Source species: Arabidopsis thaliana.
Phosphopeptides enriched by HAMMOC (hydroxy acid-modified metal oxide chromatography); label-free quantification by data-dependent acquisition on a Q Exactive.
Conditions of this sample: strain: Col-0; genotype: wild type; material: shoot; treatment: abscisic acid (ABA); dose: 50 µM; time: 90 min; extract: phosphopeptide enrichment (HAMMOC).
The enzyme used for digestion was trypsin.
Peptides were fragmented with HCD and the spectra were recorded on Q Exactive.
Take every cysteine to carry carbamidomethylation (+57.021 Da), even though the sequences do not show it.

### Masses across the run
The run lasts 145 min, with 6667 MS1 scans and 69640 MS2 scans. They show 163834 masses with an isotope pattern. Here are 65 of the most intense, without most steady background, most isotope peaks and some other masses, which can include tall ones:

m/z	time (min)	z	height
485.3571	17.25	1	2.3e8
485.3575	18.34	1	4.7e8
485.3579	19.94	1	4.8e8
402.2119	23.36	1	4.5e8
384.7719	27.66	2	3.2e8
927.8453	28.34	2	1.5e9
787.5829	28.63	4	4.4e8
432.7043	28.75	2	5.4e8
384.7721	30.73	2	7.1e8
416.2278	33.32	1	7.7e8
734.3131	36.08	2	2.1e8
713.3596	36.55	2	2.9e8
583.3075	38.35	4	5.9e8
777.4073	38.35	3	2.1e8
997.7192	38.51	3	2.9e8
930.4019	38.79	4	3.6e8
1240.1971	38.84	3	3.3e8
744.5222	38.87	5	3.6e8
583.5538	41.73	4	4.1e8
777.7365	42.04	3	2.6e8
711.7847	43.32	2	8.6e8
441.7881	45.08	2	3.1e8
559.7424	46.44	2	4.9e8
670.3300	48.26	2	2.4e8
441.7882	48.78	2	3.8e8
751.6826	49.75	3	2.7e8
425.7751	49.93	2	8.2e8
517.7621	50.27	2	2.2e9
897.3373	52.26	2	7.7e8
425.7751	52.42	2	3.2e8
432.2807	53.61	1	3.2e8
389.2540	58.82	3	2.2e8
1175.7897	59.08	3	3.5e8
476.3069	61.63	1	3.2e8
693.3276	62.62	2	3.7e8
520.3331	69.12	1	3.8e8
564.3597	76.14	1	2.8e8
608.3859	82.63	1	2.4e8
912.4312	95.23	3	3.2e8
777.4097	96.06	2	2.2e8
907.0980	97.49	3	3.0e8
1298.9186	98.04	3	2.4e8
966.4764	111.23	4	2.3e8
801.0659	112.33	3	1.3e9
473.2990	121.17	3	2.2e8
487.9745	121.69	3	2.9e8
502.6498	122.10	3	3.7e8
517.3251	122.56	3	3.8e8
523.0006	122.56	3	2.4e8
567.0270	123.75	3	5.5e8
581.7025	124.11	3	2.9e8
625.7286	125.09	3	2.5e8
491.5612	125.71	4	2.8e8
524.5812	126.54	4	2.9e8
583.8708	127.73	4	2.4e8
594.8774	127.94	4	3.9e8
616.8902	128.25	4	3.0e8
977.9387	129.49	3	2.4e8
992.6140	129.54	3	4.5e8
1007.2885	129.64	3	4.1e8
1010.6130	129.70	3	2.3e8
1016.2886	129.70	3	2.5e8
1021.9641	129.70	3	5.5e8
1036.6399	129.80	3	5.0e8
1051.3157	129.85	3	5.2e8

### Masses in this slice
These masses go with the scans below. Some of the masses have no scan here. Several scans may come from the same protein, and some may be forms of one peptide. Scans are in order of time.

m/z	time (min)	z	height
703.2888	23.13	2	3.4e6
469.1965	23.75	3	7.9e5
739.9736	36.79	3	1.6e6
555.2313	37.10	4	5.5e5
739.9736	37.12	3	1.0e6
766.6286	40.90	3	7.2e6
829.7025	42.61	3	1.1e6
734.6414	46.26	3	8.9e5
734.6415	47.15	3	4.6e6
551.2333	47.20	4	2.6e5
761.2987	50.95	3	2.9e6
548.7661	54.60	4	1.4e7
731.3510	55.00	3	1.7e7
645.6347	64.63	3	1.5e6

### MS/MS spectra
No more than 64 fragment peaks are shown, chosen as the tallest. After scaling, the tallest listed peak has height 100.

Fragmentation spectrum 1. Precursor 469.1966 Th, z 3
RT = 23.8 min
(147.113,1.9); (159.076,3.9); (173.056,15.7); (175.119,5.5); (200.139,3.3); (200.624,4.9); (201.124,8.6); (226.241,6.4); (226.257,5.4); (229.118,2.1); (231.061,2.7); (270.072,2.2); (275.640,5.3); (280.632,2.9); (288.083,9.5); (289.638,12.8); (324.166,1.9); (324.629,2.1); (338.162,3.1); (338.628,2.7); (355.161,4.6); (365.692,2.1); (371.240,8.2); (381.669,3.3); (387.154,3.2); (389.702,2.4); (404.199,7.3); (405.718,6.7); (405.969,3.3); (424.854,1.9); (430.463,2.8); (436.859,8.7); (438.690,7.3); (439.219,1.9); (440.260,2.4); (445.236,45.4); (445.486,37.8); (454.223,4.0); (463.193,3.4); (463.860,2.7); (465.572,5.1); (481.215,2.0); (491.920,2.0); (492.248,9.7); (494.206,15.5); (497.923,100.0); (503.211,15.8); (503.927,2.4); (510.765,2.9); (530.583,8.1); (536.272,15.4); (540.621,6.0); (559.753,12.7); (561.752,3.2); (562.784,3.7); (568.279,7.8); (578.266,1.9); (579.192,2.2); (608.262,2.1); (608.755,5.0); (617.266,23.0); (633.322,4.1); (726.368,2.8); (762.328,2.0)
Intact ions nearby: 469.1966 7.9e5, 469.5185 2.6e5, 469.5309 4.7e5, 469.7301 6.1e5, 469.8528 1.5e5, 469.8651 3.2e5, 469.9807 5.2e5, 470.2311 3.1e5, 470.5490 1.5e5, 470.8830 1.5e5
Candidate: GDDLENSHS[+79.9663]PVR [good]; or GDDLENS[+79.9663]HSPVR [speculative]
Localization is not certain.
Protein: hypothetical protein (AT9943_LOCUS14237, A0A7G2ET70)
Identified fragments for the leading candidate: 173.056 b2, 175.119 y1, 270.072 b3-H2O, 288.083 b3, 371.240 y3, 381.669 y6^2, 389.702 y7-H3PO4^2, 438.690 y7^2, 440.260 y4-H3PO4, 454.223 y8-H3PO4^2, 463.193 parent-H2O^3, 494.206 y8-H2O^2, 503.211 y8^2, 510.765 y9-H3PO4^2, 559.753 y9^2, 568.279 y10-H3PO4^2, 608.262 y10-H2O^2, 608.755 y10-NH3^2, 617.266 y10^2, 762.328 y6

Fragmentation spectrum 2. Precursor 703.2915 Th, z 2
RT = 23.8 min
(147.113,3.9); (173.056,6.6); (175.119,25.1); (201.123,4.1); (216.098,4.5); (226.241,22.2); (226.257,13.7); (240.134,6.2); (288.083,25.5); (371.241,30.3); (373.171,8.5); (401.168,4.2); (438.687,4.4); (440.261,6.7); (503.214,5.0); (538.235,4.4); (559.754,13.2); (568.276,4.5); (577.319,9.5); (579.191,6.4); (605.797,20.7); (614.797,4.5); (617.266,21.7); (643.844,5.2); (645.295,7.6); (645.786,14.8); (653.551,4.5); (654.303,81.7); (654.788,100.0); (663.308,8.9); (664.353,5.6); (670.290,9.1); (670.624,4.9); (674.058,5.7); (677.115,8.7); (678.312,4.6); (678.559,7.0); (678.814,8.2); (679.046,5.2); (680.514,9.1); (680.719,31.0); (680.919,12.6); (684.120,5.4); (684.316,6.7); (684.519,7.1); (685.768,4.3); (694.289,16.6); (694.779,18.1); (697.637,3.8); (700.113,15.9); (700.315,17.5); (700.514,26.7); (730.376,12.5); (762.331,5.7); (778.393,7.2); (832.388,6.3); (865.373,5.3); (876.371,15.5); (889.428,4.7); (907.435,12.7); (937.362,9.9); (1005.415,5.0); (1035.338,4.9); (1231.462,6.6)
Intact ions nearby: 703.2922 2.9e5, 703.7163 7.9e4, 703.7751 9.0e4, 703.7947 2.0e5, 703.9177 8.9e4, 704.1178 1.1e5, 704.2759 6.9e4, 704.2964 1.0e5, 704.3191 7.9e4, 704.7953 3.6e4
Same neutral mass as scan 1, in a different charge state and at about the same time. Shared peaks include scan 1's b3, y1, y3, y6, y7^2, y8^2, y9^2 and y10^2.
Candidate: GDDLENSHS[+79.9663]PVR [firm]
Protein: hypothetical protein (AT9943_LOCUS14237, A0A7G2ET70)
Identified fragments: 173.056 b2, 175.119 y1, 288.083 b3, 371.241 y3, 373.171 a4, 401.168 b4, 438.687 y7^2, 440.261 y4-H3PO4, 503.214 y8^2, 538.235 y4, 559.754 y9^2, 568.276 y10-H3PO4^2, 577.319 y5-H3PO4, 617.266 y10^2, 654.303 parent-H3PO4^2, 664.353 y6-H3PO4, 694.289 parent-H2O^2, 694.779 parent-NH3^2, 762.331 y6, 778.393 y7-H3PO4, 876.371 y7, 907.435 y8-H3PO4, 937.362 b9-H3PO4, 1005.415 y8, 1035.338 b9, 1231.462 b11

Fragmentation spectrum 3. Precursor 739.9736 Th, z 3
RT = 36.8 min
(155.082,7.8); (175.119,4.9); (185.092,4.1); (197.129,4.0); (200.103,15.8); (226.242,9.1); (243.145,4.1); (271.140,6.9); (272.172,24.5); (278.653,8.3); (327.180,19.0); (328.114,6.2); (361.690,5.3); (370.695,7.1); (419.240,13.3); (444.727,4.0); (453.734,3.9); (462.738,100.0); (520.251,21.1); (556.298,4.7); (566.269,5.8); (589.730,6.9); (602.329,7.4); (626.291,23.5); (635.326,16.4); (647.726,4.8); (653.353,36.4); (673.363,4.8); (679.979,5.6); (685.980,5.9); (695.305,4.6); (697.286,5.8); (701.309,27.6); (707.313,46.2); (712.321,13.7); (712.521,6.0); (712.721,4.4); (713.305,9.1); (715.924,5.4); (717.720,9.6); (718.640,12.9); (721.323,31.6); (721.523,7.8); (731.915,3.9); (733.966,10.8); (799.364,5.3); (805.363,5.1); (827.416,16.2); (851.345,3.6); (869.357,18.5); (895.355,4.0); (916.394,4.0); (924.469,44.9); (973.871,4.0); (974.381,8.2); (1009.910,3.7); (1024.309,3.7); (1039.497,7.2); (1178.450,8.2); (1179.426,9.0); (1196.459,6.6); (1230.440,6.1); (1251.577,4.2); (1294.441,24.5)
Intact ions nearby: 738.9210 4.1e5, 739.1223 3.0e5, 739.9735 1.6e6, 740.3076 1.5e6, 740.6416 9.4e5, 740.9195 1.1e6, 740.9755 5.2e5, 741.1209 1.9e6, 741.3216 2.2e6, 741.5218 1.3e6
Candidate: GAAASAHM[+15.9949]SS[+79.9663]PDDPSSPHFPR [fair]; or GAAASAHM[+15.9949]S[+79.9663]SPDDPSSPHFPR [speculative]
Localization is not certain.
Protein: hypothetical protein (AT9943_LOCUS14237, A0A7G2ET70)
Identified fragments for the leading candidate: 175.119 y1, 185.092 int. PS, 200.103 b3, 243.145 a4, 271.140 b4, 272.172 y2, 278.653 y4^2, 327.180 y5^2, 328.114 int. PDD, 361.690 y6-H2O^2, 370.695 y6^2, 419.240 y3, 453.734 y8-H2O^2, 462.738 y8^2, 520.251 y9^2, 556.298 y4, 566.269 b7, 626.291 y11^2, 647.726 b13^2, 653.353 y5, 697.286 y19^3, 707.313 parent-H3PO4^3, 713.305 b8, 718.640 parent-CH4SO^3, 733.966 parent-H2O^3, 827.416 y7, 851.345 b18-H3PO4^2, 869.357 b10-H3PO4, 895.355 y15^2, 924.469 y8, 973.871 b19^2, 974.381 y17^2, 1009.910 y18^2, 1039.497 y9, 1196.459 b13-H3PO4, 1230.440 b13-CH4SO, 1251.577 y11, 1294.441 b13

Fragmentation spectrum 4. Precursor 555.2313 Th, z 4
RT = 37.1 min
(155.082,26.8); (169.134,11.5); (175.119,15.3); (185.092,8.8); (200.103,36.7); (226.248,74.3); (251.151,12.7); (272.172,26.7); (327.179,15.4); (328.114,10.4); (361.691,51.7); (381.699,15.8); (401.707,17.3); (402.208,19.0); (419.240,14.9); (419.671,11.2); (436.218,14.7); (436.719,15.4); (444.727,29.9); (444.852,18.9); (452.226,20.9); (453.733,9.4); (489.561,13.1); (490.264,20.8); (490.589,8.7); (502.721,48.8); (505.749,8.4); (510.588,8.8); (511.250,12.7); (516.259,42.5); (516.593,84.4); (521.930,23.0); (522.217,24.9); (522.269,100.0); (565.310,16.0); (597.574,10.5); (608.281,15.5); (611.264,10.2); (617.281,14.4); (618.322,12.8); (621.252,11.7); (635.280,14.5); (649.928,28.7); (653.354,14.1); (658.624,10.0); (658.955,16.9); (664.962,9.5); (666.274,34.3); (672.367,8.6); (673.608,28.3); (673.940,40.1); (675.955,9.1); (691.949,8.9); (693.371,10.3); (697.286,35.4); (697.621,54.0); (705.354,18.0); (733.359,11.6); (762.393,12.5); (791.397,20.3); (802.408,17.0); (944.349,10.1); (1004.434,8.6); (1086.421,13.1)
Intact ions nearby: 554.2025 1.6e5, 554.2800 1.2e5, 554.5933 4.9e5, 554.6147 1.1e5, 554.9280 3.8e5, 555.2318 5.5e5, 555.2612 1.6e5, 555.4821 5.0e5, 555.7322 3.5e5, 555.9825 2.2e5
Candidate: GAAASAHM[+15.9949]SSPDDPSS[+79.9663]PHFPR [good]
Protein: hypothetical protein (AT9943_LOCUS14237, A0A7G2ET70)
Identified fragments: 175.119 y1, 200.103 b3, 272.172 y2, 327.179 y5^2, 328.114 int. PDD, 361.691 y6-H3PO4^2, 419.240 y3, 453.733 y8-H3PO4^2, 502.721 y8^2, 511.250 y9-H3PO4^2, 617.281 y11-H3PO4^2, 649.928 y17^3, 653.354 y5, 666.274 y11^2, 673.608 y18^3, 673.940 y18^3+i, 697.286 y19^3, 697.621 y19^3+i, 1004.434 y8

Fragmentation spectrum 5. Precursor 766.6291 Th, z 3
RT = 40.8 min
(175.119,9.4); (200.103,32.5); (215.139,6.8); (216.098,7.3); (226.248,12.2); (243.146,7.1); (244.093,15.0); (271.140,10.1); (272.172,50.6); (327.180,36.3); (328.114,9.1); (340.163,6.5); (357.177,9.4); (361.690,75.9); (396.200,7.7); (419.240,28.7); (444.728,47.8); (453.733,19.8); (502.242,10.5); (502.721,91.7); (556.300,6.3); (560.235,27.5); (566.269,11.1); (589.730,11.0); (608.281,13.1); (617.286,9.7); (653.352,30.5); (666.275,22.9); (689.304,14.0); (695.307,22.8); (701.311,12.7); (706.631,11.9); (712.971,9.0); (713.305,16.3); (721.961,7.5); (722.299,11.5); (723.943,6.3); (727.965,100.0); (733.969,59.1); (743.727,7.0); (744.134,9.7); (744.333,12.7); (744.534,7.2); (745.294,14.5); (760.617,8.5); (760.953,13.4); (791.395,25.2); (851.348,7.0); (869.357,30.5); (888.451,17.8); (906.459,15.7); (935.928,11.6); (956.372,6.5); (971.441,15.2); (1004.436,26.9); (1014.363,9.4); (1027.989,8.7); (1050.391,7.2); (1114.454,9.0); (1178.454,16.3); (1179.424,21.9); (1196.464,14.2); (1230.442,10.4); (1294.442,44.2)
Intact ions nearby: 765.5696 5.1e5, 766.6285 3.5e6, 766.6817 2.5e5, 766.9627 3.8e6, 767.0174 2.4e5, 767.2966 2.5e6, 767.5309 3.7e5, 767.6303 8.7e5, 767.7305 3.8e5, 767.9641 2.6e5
Relative to scan 4, this peptide measures about 79.97 Da heavier. Shared peaks include scan 4's y1, y2, y3, y5, y5^2, y8, y8^2 and y11^2. Shifted by that mass, divided by the ion's charge: scan 4's y19^3 to 723.943.
Candidate: GAAASAHM[+15.9949]SS[+79.9663]PDDPSS[+79.9663]PHFPR [fair]; or GAAASAHM[+15.9949]S[+79.9663]SPDDPSS[+79.9663]PHFPR [speculative]; or GAAASAHM[+15.9949]SS[+79.9663]PDDPS[+79.9663]SPHFPR [speculative]
Localization is not certain.
Protein: hypothetical protein (AT9943_LOCUS14237, A0A7G2ET70)
Identified fragments for the leading candidate: 175.119 y1, 200.103 b3, 243.146 a4, 271.140 b4, 272.172 y2, 327.180 y5^2, 328.114 int. PDD, 340.163 b5-H2O, 361.690 y6-H3PO4^2, 419.240 y3, 453.733 y8-H3PO4^2, 502.721 y8^2, 556.300 y4, 560.235 y9^2, 566.269 b7, 617.286 y11-H3PO4^2, 653.352 y5, 666.275 y11^2, 713.305 b8, 723.943 y19^3, 733.969 parent-H3PO4^3, 745.294 parent-CH4SO^3, 760.953 parent-NH3^3, 869.357 b10-H3PO4, 906.459 y8-H3PO4, 1004.436 y8, 1014.363 y17^2, 1179.424 b12, 1196.464 b13-H3PO4, 1230.442 b13-CH4SO, 1294.442 b13

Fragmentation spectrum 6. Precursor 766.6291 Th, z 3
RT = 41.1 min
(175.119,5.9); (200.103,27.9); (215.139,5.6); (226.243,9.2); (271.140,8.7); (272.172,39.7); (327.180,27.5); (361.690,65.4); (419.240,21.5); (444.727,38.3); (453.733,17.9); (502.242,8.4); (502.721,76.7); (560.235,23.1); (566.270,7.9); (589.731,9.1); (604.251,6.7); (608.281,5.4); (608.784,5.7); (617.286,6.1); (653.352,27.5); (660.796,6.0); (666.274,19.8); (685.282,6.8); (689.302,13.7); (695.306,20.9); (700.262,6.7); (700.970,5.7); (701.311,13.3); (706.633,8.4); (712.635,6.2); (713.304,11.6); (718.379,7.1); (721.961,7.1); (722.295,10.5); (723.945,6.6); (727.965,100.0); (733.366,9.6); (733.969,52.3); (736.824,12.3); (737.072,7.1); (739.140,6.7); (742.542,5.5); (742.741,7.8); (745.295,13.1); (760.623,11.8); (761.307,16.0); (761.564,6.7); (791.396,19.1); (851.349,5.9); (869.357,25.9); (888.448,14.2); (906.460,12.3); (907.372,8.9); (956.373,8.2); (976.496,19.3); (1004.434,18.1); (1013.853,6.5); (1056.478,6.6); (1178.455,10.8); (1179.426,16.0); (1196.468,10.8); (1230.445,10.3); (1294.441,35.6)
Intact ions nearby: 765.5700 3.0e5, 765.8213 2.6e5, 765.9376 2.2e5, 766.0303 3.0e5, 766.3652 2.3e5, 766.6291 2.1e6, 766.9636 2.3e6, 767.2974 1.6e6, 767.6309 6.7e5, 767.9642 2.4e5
Candidate: GAAASAHM[+15.9949]SS[+79.9663]PDDPSS[+79.9663]PHFPR [tentative]; or GAAASAHM[+15.9949]S[+79.9663]SPDDPSS[+79.9663]PHFPR [speculative]; or GAAASAHM[+15.9949]SS[+79.9663]PDDPS[+79.9663]SPHFPR [speculative]; or GAAASAHM[+15.9949]S[+79.9663]SPDDPS[+79.9663]SPHFPR [speculative]
Localization is not certain.
Protein: hypothetical protein (AT9943_LOCUS14237, A0A7G2ET70)
Identified fragments for the leading candidate: 175.119 y1, 200.103 b3, 271.140 b4, 272.172 y2, 327.180 y5^2, 361.690 y6-H3PO4^2, 419.240 y3, 453.733 y8-H3PO4^2, 502.721 y8^2, 560.235 y9^2, 566.270 b7, 617.286 y11-H3PO4^2, 653.352 y5, 666.274 y11^2, 700.262 y18^3, 713.304 b8, 723.945 y19^3, 733.969 parent-H3PO4^3, 745.295 parent-CH4SO^3, 760.623 parent-H2O^3, 869.357 b10-H3PO4, 906.460 y8-H3PO4, 1004.434 y8, 1013.853 b19^2, 1196.468 b13-H3PO4, 1230.445 b13-CH4SO, 1294.441 b13

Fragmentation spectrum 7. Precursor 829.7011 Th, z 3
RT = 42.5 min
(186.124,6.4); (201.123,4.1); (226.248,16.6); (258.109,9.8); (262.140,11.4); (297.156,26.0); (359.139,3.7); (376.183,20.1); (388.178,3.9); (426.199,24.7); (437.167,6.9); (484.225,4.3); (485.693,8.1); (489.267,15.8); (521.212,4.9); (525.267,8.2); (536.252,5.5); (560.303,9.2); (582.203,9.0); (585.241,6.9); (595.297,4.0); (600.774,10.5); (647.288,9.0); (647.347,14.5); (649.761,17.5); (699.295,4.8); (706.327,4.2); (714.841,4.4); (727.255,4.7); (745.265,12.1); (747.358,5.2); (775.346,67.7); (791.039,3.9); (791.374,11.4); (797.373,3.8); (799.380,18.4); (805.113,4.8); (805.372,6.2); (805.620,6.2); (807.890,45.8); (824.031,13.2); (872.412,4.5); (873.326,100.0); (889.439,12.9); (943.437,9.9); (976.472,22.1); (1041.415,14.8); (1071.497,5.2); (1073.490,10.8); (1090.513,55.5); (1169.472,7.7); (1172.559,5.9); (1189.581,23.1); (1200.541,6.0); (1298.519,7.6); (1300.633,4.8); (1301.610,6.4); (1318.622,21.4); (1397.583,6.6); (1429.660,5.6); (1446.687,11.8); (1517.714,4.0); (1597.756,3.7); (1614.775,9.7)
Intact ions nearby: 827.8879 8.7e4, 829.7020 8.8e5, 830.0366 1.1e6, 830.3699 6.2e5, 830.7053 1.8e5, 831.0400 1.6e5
Candidate: S[+79.9663]RGNSYQPAQEVNSNQSALNDK [firm]
Protein: hypothetical protein (AT9943_LOCUS14237, A0A7G2ET70)
Identified fragments: 258.109 int. QE, 262.140 y2, 297.156 int. QPA, 376.183 y3, 388.178 b7-H3PO4^2, 426.199 int. PAQE, 437.167 b7^2, 484.225 b5-H3PO4, 485.693 b8^2, 489.267 y4, 521.212 b9^2, 525.267 int. PAQEV, 536.252 b10-H3PO4^2, 560.303 y5, 582.203 b5, 585.241 b10^2, 595.297 y11^2, 600.774 b11-H3PO4^2, 647.288 b6-H3PO4, 649.761 b11^2, 699.295 b12^2, 714.841 y13-H2O^2, 727.255 b6-H2O, 745.265 b6, 775.346 b7-H3PO4, 799.380 y15-NH3^2, 807.890 y15^2, 824.031 parent-NH3^3, 873.326 b7, 889.439 y8, 943.437 b9-H3PO4, 976.472 y9, 1041.415 b9, 1071.497 b10-H3PO4, 1073.490 y10-NH3, 1090.513 y10, 1169.472 b10, 1172.559 y11-NH3, 1189.581 y11, 1200.541 b11-H3PO4, 1298.519 b11, 1318.622 y12, 1397.583 b12, 1429.660 y13-NH3, 1446.687 y13, 1517.714 y14, 1597.756 y15-NH3, 1614.775 y15

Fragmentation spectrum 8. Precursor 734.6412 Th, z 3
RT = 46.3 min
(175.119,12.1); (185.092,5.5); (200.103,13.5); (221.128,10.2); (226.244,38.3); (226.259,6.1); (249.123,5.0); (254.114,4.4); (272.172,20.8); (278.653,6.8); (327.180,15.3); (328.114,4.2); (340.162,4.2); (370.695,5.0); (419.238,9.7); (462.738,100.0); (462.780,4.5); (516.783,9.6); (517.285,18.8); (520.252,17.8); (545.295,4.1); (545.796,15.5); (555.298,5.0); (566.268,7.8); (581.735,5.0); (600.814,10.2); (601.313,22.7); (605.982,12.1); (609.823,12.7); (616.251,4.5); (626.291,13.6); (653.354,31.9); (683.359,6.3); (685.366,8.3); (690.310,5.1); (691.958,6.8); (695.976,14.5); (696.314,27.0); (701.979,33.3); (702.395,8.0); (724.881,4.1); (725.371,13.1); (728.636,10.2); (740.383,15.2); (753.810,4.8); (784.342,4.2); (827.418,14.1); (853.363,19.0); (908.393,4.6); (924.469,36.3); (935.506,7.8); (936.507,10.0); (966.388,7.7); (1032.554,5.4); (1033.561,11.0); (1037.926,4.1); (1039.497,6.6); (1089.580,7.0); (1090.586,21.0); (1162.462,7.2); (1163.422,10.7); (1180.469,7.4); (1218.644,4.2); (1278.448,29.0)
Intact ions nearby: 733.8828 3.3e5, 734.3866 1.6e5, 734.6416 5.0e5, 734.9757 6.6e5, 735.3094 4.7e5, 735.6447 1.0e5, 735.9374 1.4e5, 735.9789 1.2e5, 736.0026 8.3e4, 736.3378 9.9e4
Relative to scan 4, the neutral mass is about 15.99 Da lighter. Shared peaks include that scan's b3, y1, y2, y3, y5 and y5^2. Moved by the same mass, divided by the ion's charge: that scan's y19^3 to 691.958.
Candidate: GAAASAHMSS[+79.9663]PDDPSSPHFPR [good]
Protein: hypothetical protein (AT9943_LOCUS14237, A0A7G2ET70)
Identified fragments: 175.119 y1, 185.092 int. PS, 200.103 b3, 272.172 y2, 278.653 y4^2, 327.180 y5^2, 328.114 int. PDD, 340.162 b5-H2O, 370.695 y6^2, 419.238 y3, 462.738 y8^2, 520.252 y9^2, 566.268 b7, 626.291 y11^2, 653.354 y5, 691.958 y19^3, 701.979 parent-H3PO4^3, 728.636 parent-H2O^3, 740.383 y6, 784.342 b9, 827.418 y7, 853.363 b10-H3PO4, 924.469 y8, 966.388 y17^2, 1039.497 y9, 1163.422 b12, 1180.469 b13-H3PO4, 1278.448 b13

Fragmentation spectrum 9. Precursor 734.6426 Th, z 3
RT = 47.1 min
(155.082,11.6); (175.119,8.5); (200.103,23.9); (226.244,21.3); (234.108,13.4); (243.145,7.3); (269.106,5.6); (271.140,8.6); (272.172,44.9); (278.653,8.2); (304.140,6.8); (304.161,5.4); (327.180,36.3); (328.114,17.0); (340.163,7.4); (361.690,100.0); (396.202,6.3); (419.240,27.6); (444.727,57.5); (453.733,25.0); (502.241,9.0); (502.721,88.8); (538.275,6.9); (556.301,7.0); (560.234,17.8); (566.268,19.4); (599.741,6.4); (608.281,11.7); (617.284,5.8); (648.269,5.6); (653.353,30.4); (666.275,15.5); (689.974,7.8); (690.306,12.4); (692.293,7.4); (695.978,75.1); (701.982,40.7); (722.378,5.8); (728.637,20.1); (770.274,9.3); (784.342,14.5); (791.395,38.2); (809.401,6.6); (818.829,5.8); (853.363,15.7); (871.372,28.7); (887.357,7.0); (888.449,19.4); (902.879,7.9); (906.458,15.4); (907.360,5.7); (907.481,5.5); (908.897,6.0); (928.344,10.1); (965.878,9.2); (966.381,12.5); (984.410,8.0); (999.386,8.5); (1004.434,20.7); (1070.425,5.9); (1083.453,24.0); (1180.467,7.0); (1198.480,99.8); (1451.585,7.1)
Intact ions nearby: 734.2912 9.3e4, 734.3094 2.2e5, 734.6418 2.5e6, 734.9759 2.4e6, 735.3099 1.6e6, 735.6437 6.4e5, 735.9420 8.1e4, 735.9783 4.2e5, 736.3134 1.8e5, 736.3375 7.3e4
The same precursor as scan 8. A modification may sit on another residue here, which would move the fragments between the two sites. Recurring here: that scan's b7, b9, y1, y2, y3, y4^2, y5 and y5^2.
Candidate: GAAASAHMSSPDDPSS[+79.9663]PHFPR [good]; or GAAASAHMSSPDDPS[+79.9663]SPHFPR [speculative]
Localization is not certain.
Protein: hypothetical protein (AT9943_LOCUS14237, A0A7G2ET70)
Identified fragments for the leading candidate: 175.119 y1, 200.103 b3, 243.145 a4, 269.106 int. HM, 271.140 b4, 272.172 y2, 278.653 y4^2, 327.180 y5^2, 328.114 int. PDD, 340.163 b5-H2O, 361.690 y6-H3PO4^2, 419.240 y3, 453.733 y8-H3PO4^2, 502.721 y8^2, 538.275 a7, 556.301 y4, 560.234 y9^2, 566.268 b7, 599.741 b13^2, 617.284 y11-H3PO4^2, 648.269 b14^2, 653.353 y5, 666.275 y11^2, 701.982 parent-H3PO4^3, 722.378 y6-H3PO4, 728.637 parent-H2O^3, 784.342 b9, 809.401 y7-H3PO4, 818.829 y14^2, 853.363 b10-H2O, 871.372 b10, 887.357 y15^2, 906.458 y8-H3PO4, 965.878 b19^2, 966.381 b19^2+i, 1004.434 y8, 1083.453 b12, 1180.467 b13-H2O, 1198.480 b13, 1451.585 b16-H3PO4

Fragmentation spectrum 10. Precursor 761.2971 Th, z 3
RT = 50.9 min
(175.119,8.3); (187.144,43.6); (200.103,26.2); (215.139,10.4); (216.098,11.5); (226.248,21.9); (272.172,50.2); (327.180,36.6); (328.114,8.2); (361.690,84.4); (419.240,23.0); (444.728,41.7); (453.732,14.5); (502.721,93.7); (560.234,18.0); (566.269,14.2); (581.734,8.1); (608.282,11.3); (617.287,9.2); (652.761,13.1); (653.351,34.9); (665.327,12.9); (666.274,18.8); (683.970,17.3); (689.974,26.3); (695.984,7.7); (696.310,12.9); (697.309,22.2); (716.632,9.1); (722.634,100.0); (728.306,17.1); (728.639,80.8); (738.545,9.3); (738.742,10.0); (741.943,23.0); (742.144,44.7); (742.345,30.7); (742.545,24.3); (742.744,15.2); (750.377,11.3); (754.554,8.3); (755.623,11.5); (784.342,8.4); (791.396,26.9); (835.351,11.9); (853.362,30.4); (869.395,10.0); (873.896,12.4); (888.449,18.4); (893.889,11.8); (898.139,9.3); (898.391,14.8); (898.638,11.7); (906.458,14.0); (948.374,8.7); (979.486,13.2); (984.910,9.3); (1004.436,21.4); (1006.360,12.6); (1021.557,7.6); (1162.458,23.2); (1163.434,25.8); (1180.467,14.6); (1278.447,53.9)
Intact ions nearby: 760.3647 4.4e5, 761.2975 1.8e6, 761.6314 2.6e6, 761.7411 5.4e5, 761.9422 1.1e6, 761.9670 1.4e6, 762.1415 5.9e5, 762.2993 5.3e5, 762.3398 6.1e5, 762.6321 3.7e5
Against scan 9, this peptide measures about 79.96 Da heavier. Shared peaks include that scan's y2, y3, y5, y5^2, y8, y8^2, y9^2 and y11^2. Shifted by that mass: scan 9's b13 to 1278.447.
Candidate: GAAASAHMSS[+79.9663]PDDPSS[+79.9663]PHFPR [fair]; or GAAASAHMSS[+79.9663]PDDPS[+79.9663]SPHFPR [speculative]
Localization is not certain.
Protein: hypothetical protein (AT9943_LOCUS14237, A0A7G2ET70)
Identified fragments for the leading candidate: 175.119 y1, 200.103 b3, 272.172 y2, 327.180 y5^2, 328.114 int. PDD, 361.690 y6-H3PO4^2, 419.240 y3, 453.732 y8-H3PO4^2, 502.721 y8^2, 560.234 y9^2, 566.269 b7, 617.287 y11-H3PO4^2, 653.351 y5, 666.274 y11^2, 697.309 b8, 728.639 parent-H3PO4^3, 755.623 parent-NH3^3, 784.342 b9, 853.362 b10-H3PO4, 906.458 y8-H3PO4, 1004.436 y8, 1180.467 b13-H3PO4, 1278.447 b13

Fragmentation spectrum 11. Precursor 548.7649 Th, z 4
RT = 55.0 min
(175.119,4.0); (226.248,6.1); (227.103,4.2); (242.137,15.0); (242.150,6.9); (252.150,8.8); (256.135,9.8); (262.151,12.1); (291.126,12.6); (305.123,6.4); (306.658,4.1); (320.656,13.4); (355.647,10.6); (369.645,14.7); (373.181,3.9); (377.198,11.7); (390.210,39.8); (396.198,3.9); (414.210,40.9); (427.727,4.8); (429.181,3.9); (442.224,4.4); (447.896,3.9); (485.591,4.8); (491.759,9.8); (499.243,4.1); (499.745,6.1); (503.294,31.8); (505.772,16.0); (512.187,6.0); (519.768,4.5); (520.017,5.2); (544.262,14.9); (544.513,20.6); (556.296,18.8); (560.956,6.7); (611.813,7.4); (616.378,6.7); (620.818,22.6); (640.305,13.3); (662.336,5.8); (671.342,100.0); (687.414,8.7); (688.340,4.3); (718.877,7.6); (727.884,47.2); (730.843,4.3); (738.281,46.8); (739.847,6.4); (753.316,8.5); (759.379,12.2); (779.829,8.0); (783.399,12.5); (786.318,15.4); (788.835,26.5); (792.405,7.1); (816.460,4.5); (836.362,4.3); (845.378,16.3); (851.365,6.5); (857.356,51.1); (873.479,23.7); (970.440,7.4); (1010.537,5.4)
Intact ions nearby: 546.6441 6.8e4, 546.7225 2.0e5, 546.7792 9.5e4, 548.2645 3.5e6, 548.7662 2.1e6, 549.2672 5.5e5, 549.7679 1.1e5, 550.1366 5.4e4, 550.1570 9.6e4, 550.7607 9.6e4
Candidate: TRSS[+79.9663]PELTETHGEALLQSR [fair]; or TRS[+79.9663]SPELTETHGEALLQSR [speculative]
Localization is not certain.
Protein: hypothetical protein (AT9943_LOCUS14237, A0A7G2ET70)
Identified fragments for the leading candidate: 175.119 y1, 227.103 int. PE, 242.150 int. LQ, 252.150 y4^2, 256.135 b5-H3PO4^2, 262.151 y2, 305.123 b5^2, 320.656 b6-H3PO4^2, 369.645 b6^2, 373.181 y3-NH3, 377.198 b7-H3PO4^2, 390.210 y3, 414.210 y11^3, 447.896 y12^3, 485.591 y13^3, 503.294 y4, 505.772 y9^2, 512.187 b4, 544.262 parent-H2O^4, 544.513 parent-NH3^4, 556.296 y10^2, 560.956 y15^3, 611.813 y11-H2O^2, 616.378 y5, 620.818 y11^2, 640.305 b6-H3PO4, 662.336 y12-H2O^2, 671.342 y12^2, 687.414 y6, 718.877 y13-H2O^2, 727.884 y13^2, 738.281 b6, 739.847 b14-H3PO4^2, 753.316 b13^2, 779.829 b14-H2O^2, 783.399 y14-H2O^2, 788.835 b14^2, 792.405 y14^2, 816.460 y7, 845.378 b15^2, 851.365 b7, 873.479 y8, 1010.537 y9

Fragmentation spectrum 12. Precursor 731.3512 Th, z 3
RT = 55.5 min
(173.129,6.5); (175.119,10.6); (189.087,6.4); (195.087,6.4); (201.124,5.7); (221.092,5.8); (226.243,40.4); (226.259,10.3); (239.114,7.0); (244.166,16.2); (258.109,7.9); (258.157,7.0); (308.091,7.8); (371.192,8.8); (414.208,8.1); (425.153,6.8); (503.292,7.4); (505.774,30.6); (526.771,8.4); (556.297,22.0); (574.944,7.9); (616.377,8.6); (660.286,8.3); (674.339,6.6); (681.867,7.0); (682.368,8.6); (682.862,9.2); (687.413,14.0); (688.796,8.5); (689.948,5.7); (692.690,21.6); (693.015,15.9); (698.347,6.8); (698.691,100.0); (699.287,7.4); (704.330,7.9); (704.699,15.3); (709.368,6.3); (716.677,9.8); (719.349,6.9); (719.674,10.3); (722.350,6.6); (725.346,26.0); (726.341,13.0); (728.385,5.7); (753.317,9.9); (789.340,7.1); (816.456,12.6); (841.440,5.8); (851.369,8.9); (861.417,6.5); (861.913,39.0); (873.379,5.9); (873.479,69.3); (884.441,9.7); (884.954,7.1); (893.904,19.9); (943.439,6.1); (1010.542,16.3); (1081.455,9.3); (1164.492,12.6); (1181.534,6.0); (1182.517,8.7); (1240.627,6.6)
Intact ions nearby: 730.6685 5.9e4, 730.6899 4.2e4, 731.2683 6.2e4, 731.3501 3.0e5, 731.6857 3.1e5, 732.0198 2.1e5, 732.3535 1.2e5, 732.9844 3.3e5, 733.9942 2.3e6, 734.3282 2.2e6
Candidate: TRS[+79.9663]SPELTETHGEALLQSR [tentative]; or TRSS[+79.9663]PELTETHGEALLQSR [tentative]
Localization is not certain.
Protein: hypothetical protein (AT9943_LOCUS14237, A0A7G2ET70)
Identified fragments for the leading candidate: 175.119 y1, 195.087 int. HG, 239.114 int. TH, 258.109 int. GEA, 258.157 b2, 371.192 int. GEAL, 414.208 b4-H3PO4, 425.153 b3, 503.292 y4, 505.774 y9^2, 556.297 y10^2, 616.377 y5, 660.286 b11^2, 687.413 y6, 688.796 b12^2, 698.691 parent-H3PO4^3, 704.330 b13-H3PO4^2, 725.346 parent-H2O^3, 753.317 b13^2, 816.456 y7, 851.369 b7, 873.479 y8, 884.441 y16^2, 1010.542 y9, 1081.455 b9, 1164.492 b10-H2O, 1182.517 b10, 1240.627 y11

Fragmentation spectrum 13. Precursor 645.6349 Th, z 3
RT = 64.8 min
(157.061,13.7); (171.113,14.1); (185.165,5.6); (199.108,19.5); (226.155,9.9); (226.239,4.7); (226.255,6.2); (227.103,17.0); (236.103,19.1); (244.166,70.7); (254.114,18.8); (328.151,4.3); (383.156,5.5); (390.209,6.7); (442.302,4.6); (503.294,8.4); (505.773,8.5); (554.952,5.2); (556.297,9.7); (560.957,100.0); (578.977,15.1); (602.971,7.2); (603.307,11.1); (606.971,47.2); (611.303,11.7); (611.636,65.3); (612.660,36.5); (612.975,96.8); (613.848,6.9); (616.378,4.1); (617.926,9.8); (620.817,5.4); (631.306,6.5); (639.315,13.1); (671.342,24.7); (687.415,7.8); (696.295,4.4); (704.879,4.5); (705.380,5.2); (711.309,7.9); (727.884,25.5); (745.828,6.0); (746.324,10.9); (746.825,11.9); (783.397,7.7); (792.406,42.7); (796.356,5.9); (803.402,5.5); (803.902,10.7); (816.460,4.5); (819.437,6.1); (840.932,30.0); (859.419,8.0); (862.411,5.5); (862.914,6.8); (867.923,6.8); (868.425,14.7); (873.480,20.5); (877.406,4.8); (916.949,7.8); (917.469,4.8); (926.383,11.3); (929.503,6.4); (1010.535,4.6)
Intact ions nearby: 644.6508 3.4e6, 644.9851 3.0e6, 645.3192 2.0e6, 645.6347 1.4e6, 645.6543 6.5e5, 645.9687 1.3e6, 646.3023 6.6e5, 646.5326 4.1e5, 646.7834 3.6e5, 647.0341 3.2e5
Candidate: SS[+79.9663]PELTETHGEALLQSR [fair]; or S[+79.9663]SPELTETHGEALLQSR [speculative]
Localization is not certain.
Protein: hypothetical protein (AT9943_LOCUS14237, A0A7G2ET70)
Identified fragments for the leading candidate: 157.061 b2-H3PO4, 254.114 b3-H3PO4, 383.156 b4-H3PO4, 390.209 y3, 503.294 y4, 505.773 y9^2, 556.297 y10^2, 560.957 y15^3, 612.975 parent-H3PO4^3, 616.378 y5, 620.817 y11^2, 671.342 y12^2, 687.415 y6, 727.884 y13^2, 783.397 y14-H2O^2, 792.406 y14^2, 816.460 y7, 840.932 y15^2, 873.480 y8, 1010.535 y9

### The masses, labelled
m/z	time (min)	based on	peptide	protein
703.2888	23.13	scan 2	GDDLENSHS[+79.9663]PVR	hypothetical protein (A0A7G2ET70)
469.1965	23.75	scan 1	GDDLENSHS[+79.9663]PVR (site uncertain)	hypothetical protein (A0A7G2ET70)
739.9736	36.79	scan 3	GAAASAHM[+15.9949]SS[+79.9663]PDDPSSPHFPR (site uncertain)	hypothetical protein (A0A7G2ET70)
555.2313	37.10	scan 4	GAAASAHM[+15.9949]SSPDDPSS[+79.9663]PHFPR	hypothetical protein (A0A7G2ET70)
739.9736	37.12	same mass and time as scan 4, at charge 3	GAAASAHM[+15.9949]SSPDDPSS[+79.9663]PHFPR	hypothetical protein (A0A7G2ET70)
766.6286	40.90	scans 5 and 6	GAAASAHM[+15.9949]SS[+79.9663]PDDPSS[+79.9663]PHFPR (site uncertain)	hypothetical protein (A0A7G2ET70)
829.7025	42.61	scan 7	S[+79.9663]RGNSYQPAQEVNSNQSALNDK	hypothetical protein (A0A7G2ET70)
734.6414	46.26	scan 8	GAAASAHMSS[+79.9663]PDDPSSPHFPR	hypothetical protein (A0A7G2ET70)
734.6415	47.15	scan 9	GAAASAHMSSPDDPSS[+79.9663]PHFPR (site uncertain)	hypothetical protein (A0A7G2ET70)
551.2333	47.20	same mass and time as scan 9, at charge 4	GAAASAHMSSPDDPSS[+79.9663]PHFPR (site uncertain)	hypothetical protein (A0A7G2ET70)
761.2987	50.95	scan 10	GAAASAHMSS[+79.9663]PDDPSS[+79.9663]PHFPR (site uncertain)	hypothetical protein (A0A7G2ET70)
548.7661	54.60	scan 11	TRSS[+79.9663]PELTETHGEALLQSR (site uncertain)	hypothetical protein (A0A7G2ET70)
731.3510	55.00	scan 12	TRS[+79.9663]SPELTETHGEALLQSR (site uncertain)	hypothetical protein (A0A7G2ET70)
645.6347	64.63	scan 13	SS[+79.9663]PELTETHGEALLQSR (site uncertain)	hypothetical protein (A0A7G2ET70)

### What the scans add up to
- Scans 1, 2, 3, 4, 5, 6, 7, 8, 9, 10, 11, 12 and 13: 5 peptides of hypothetical protein (AT9943_LOCUS14237, A0A7G2ET70). These scans cover residues 452-473, 496-514, 765-776 and 1229-1249 of its 1251 residues.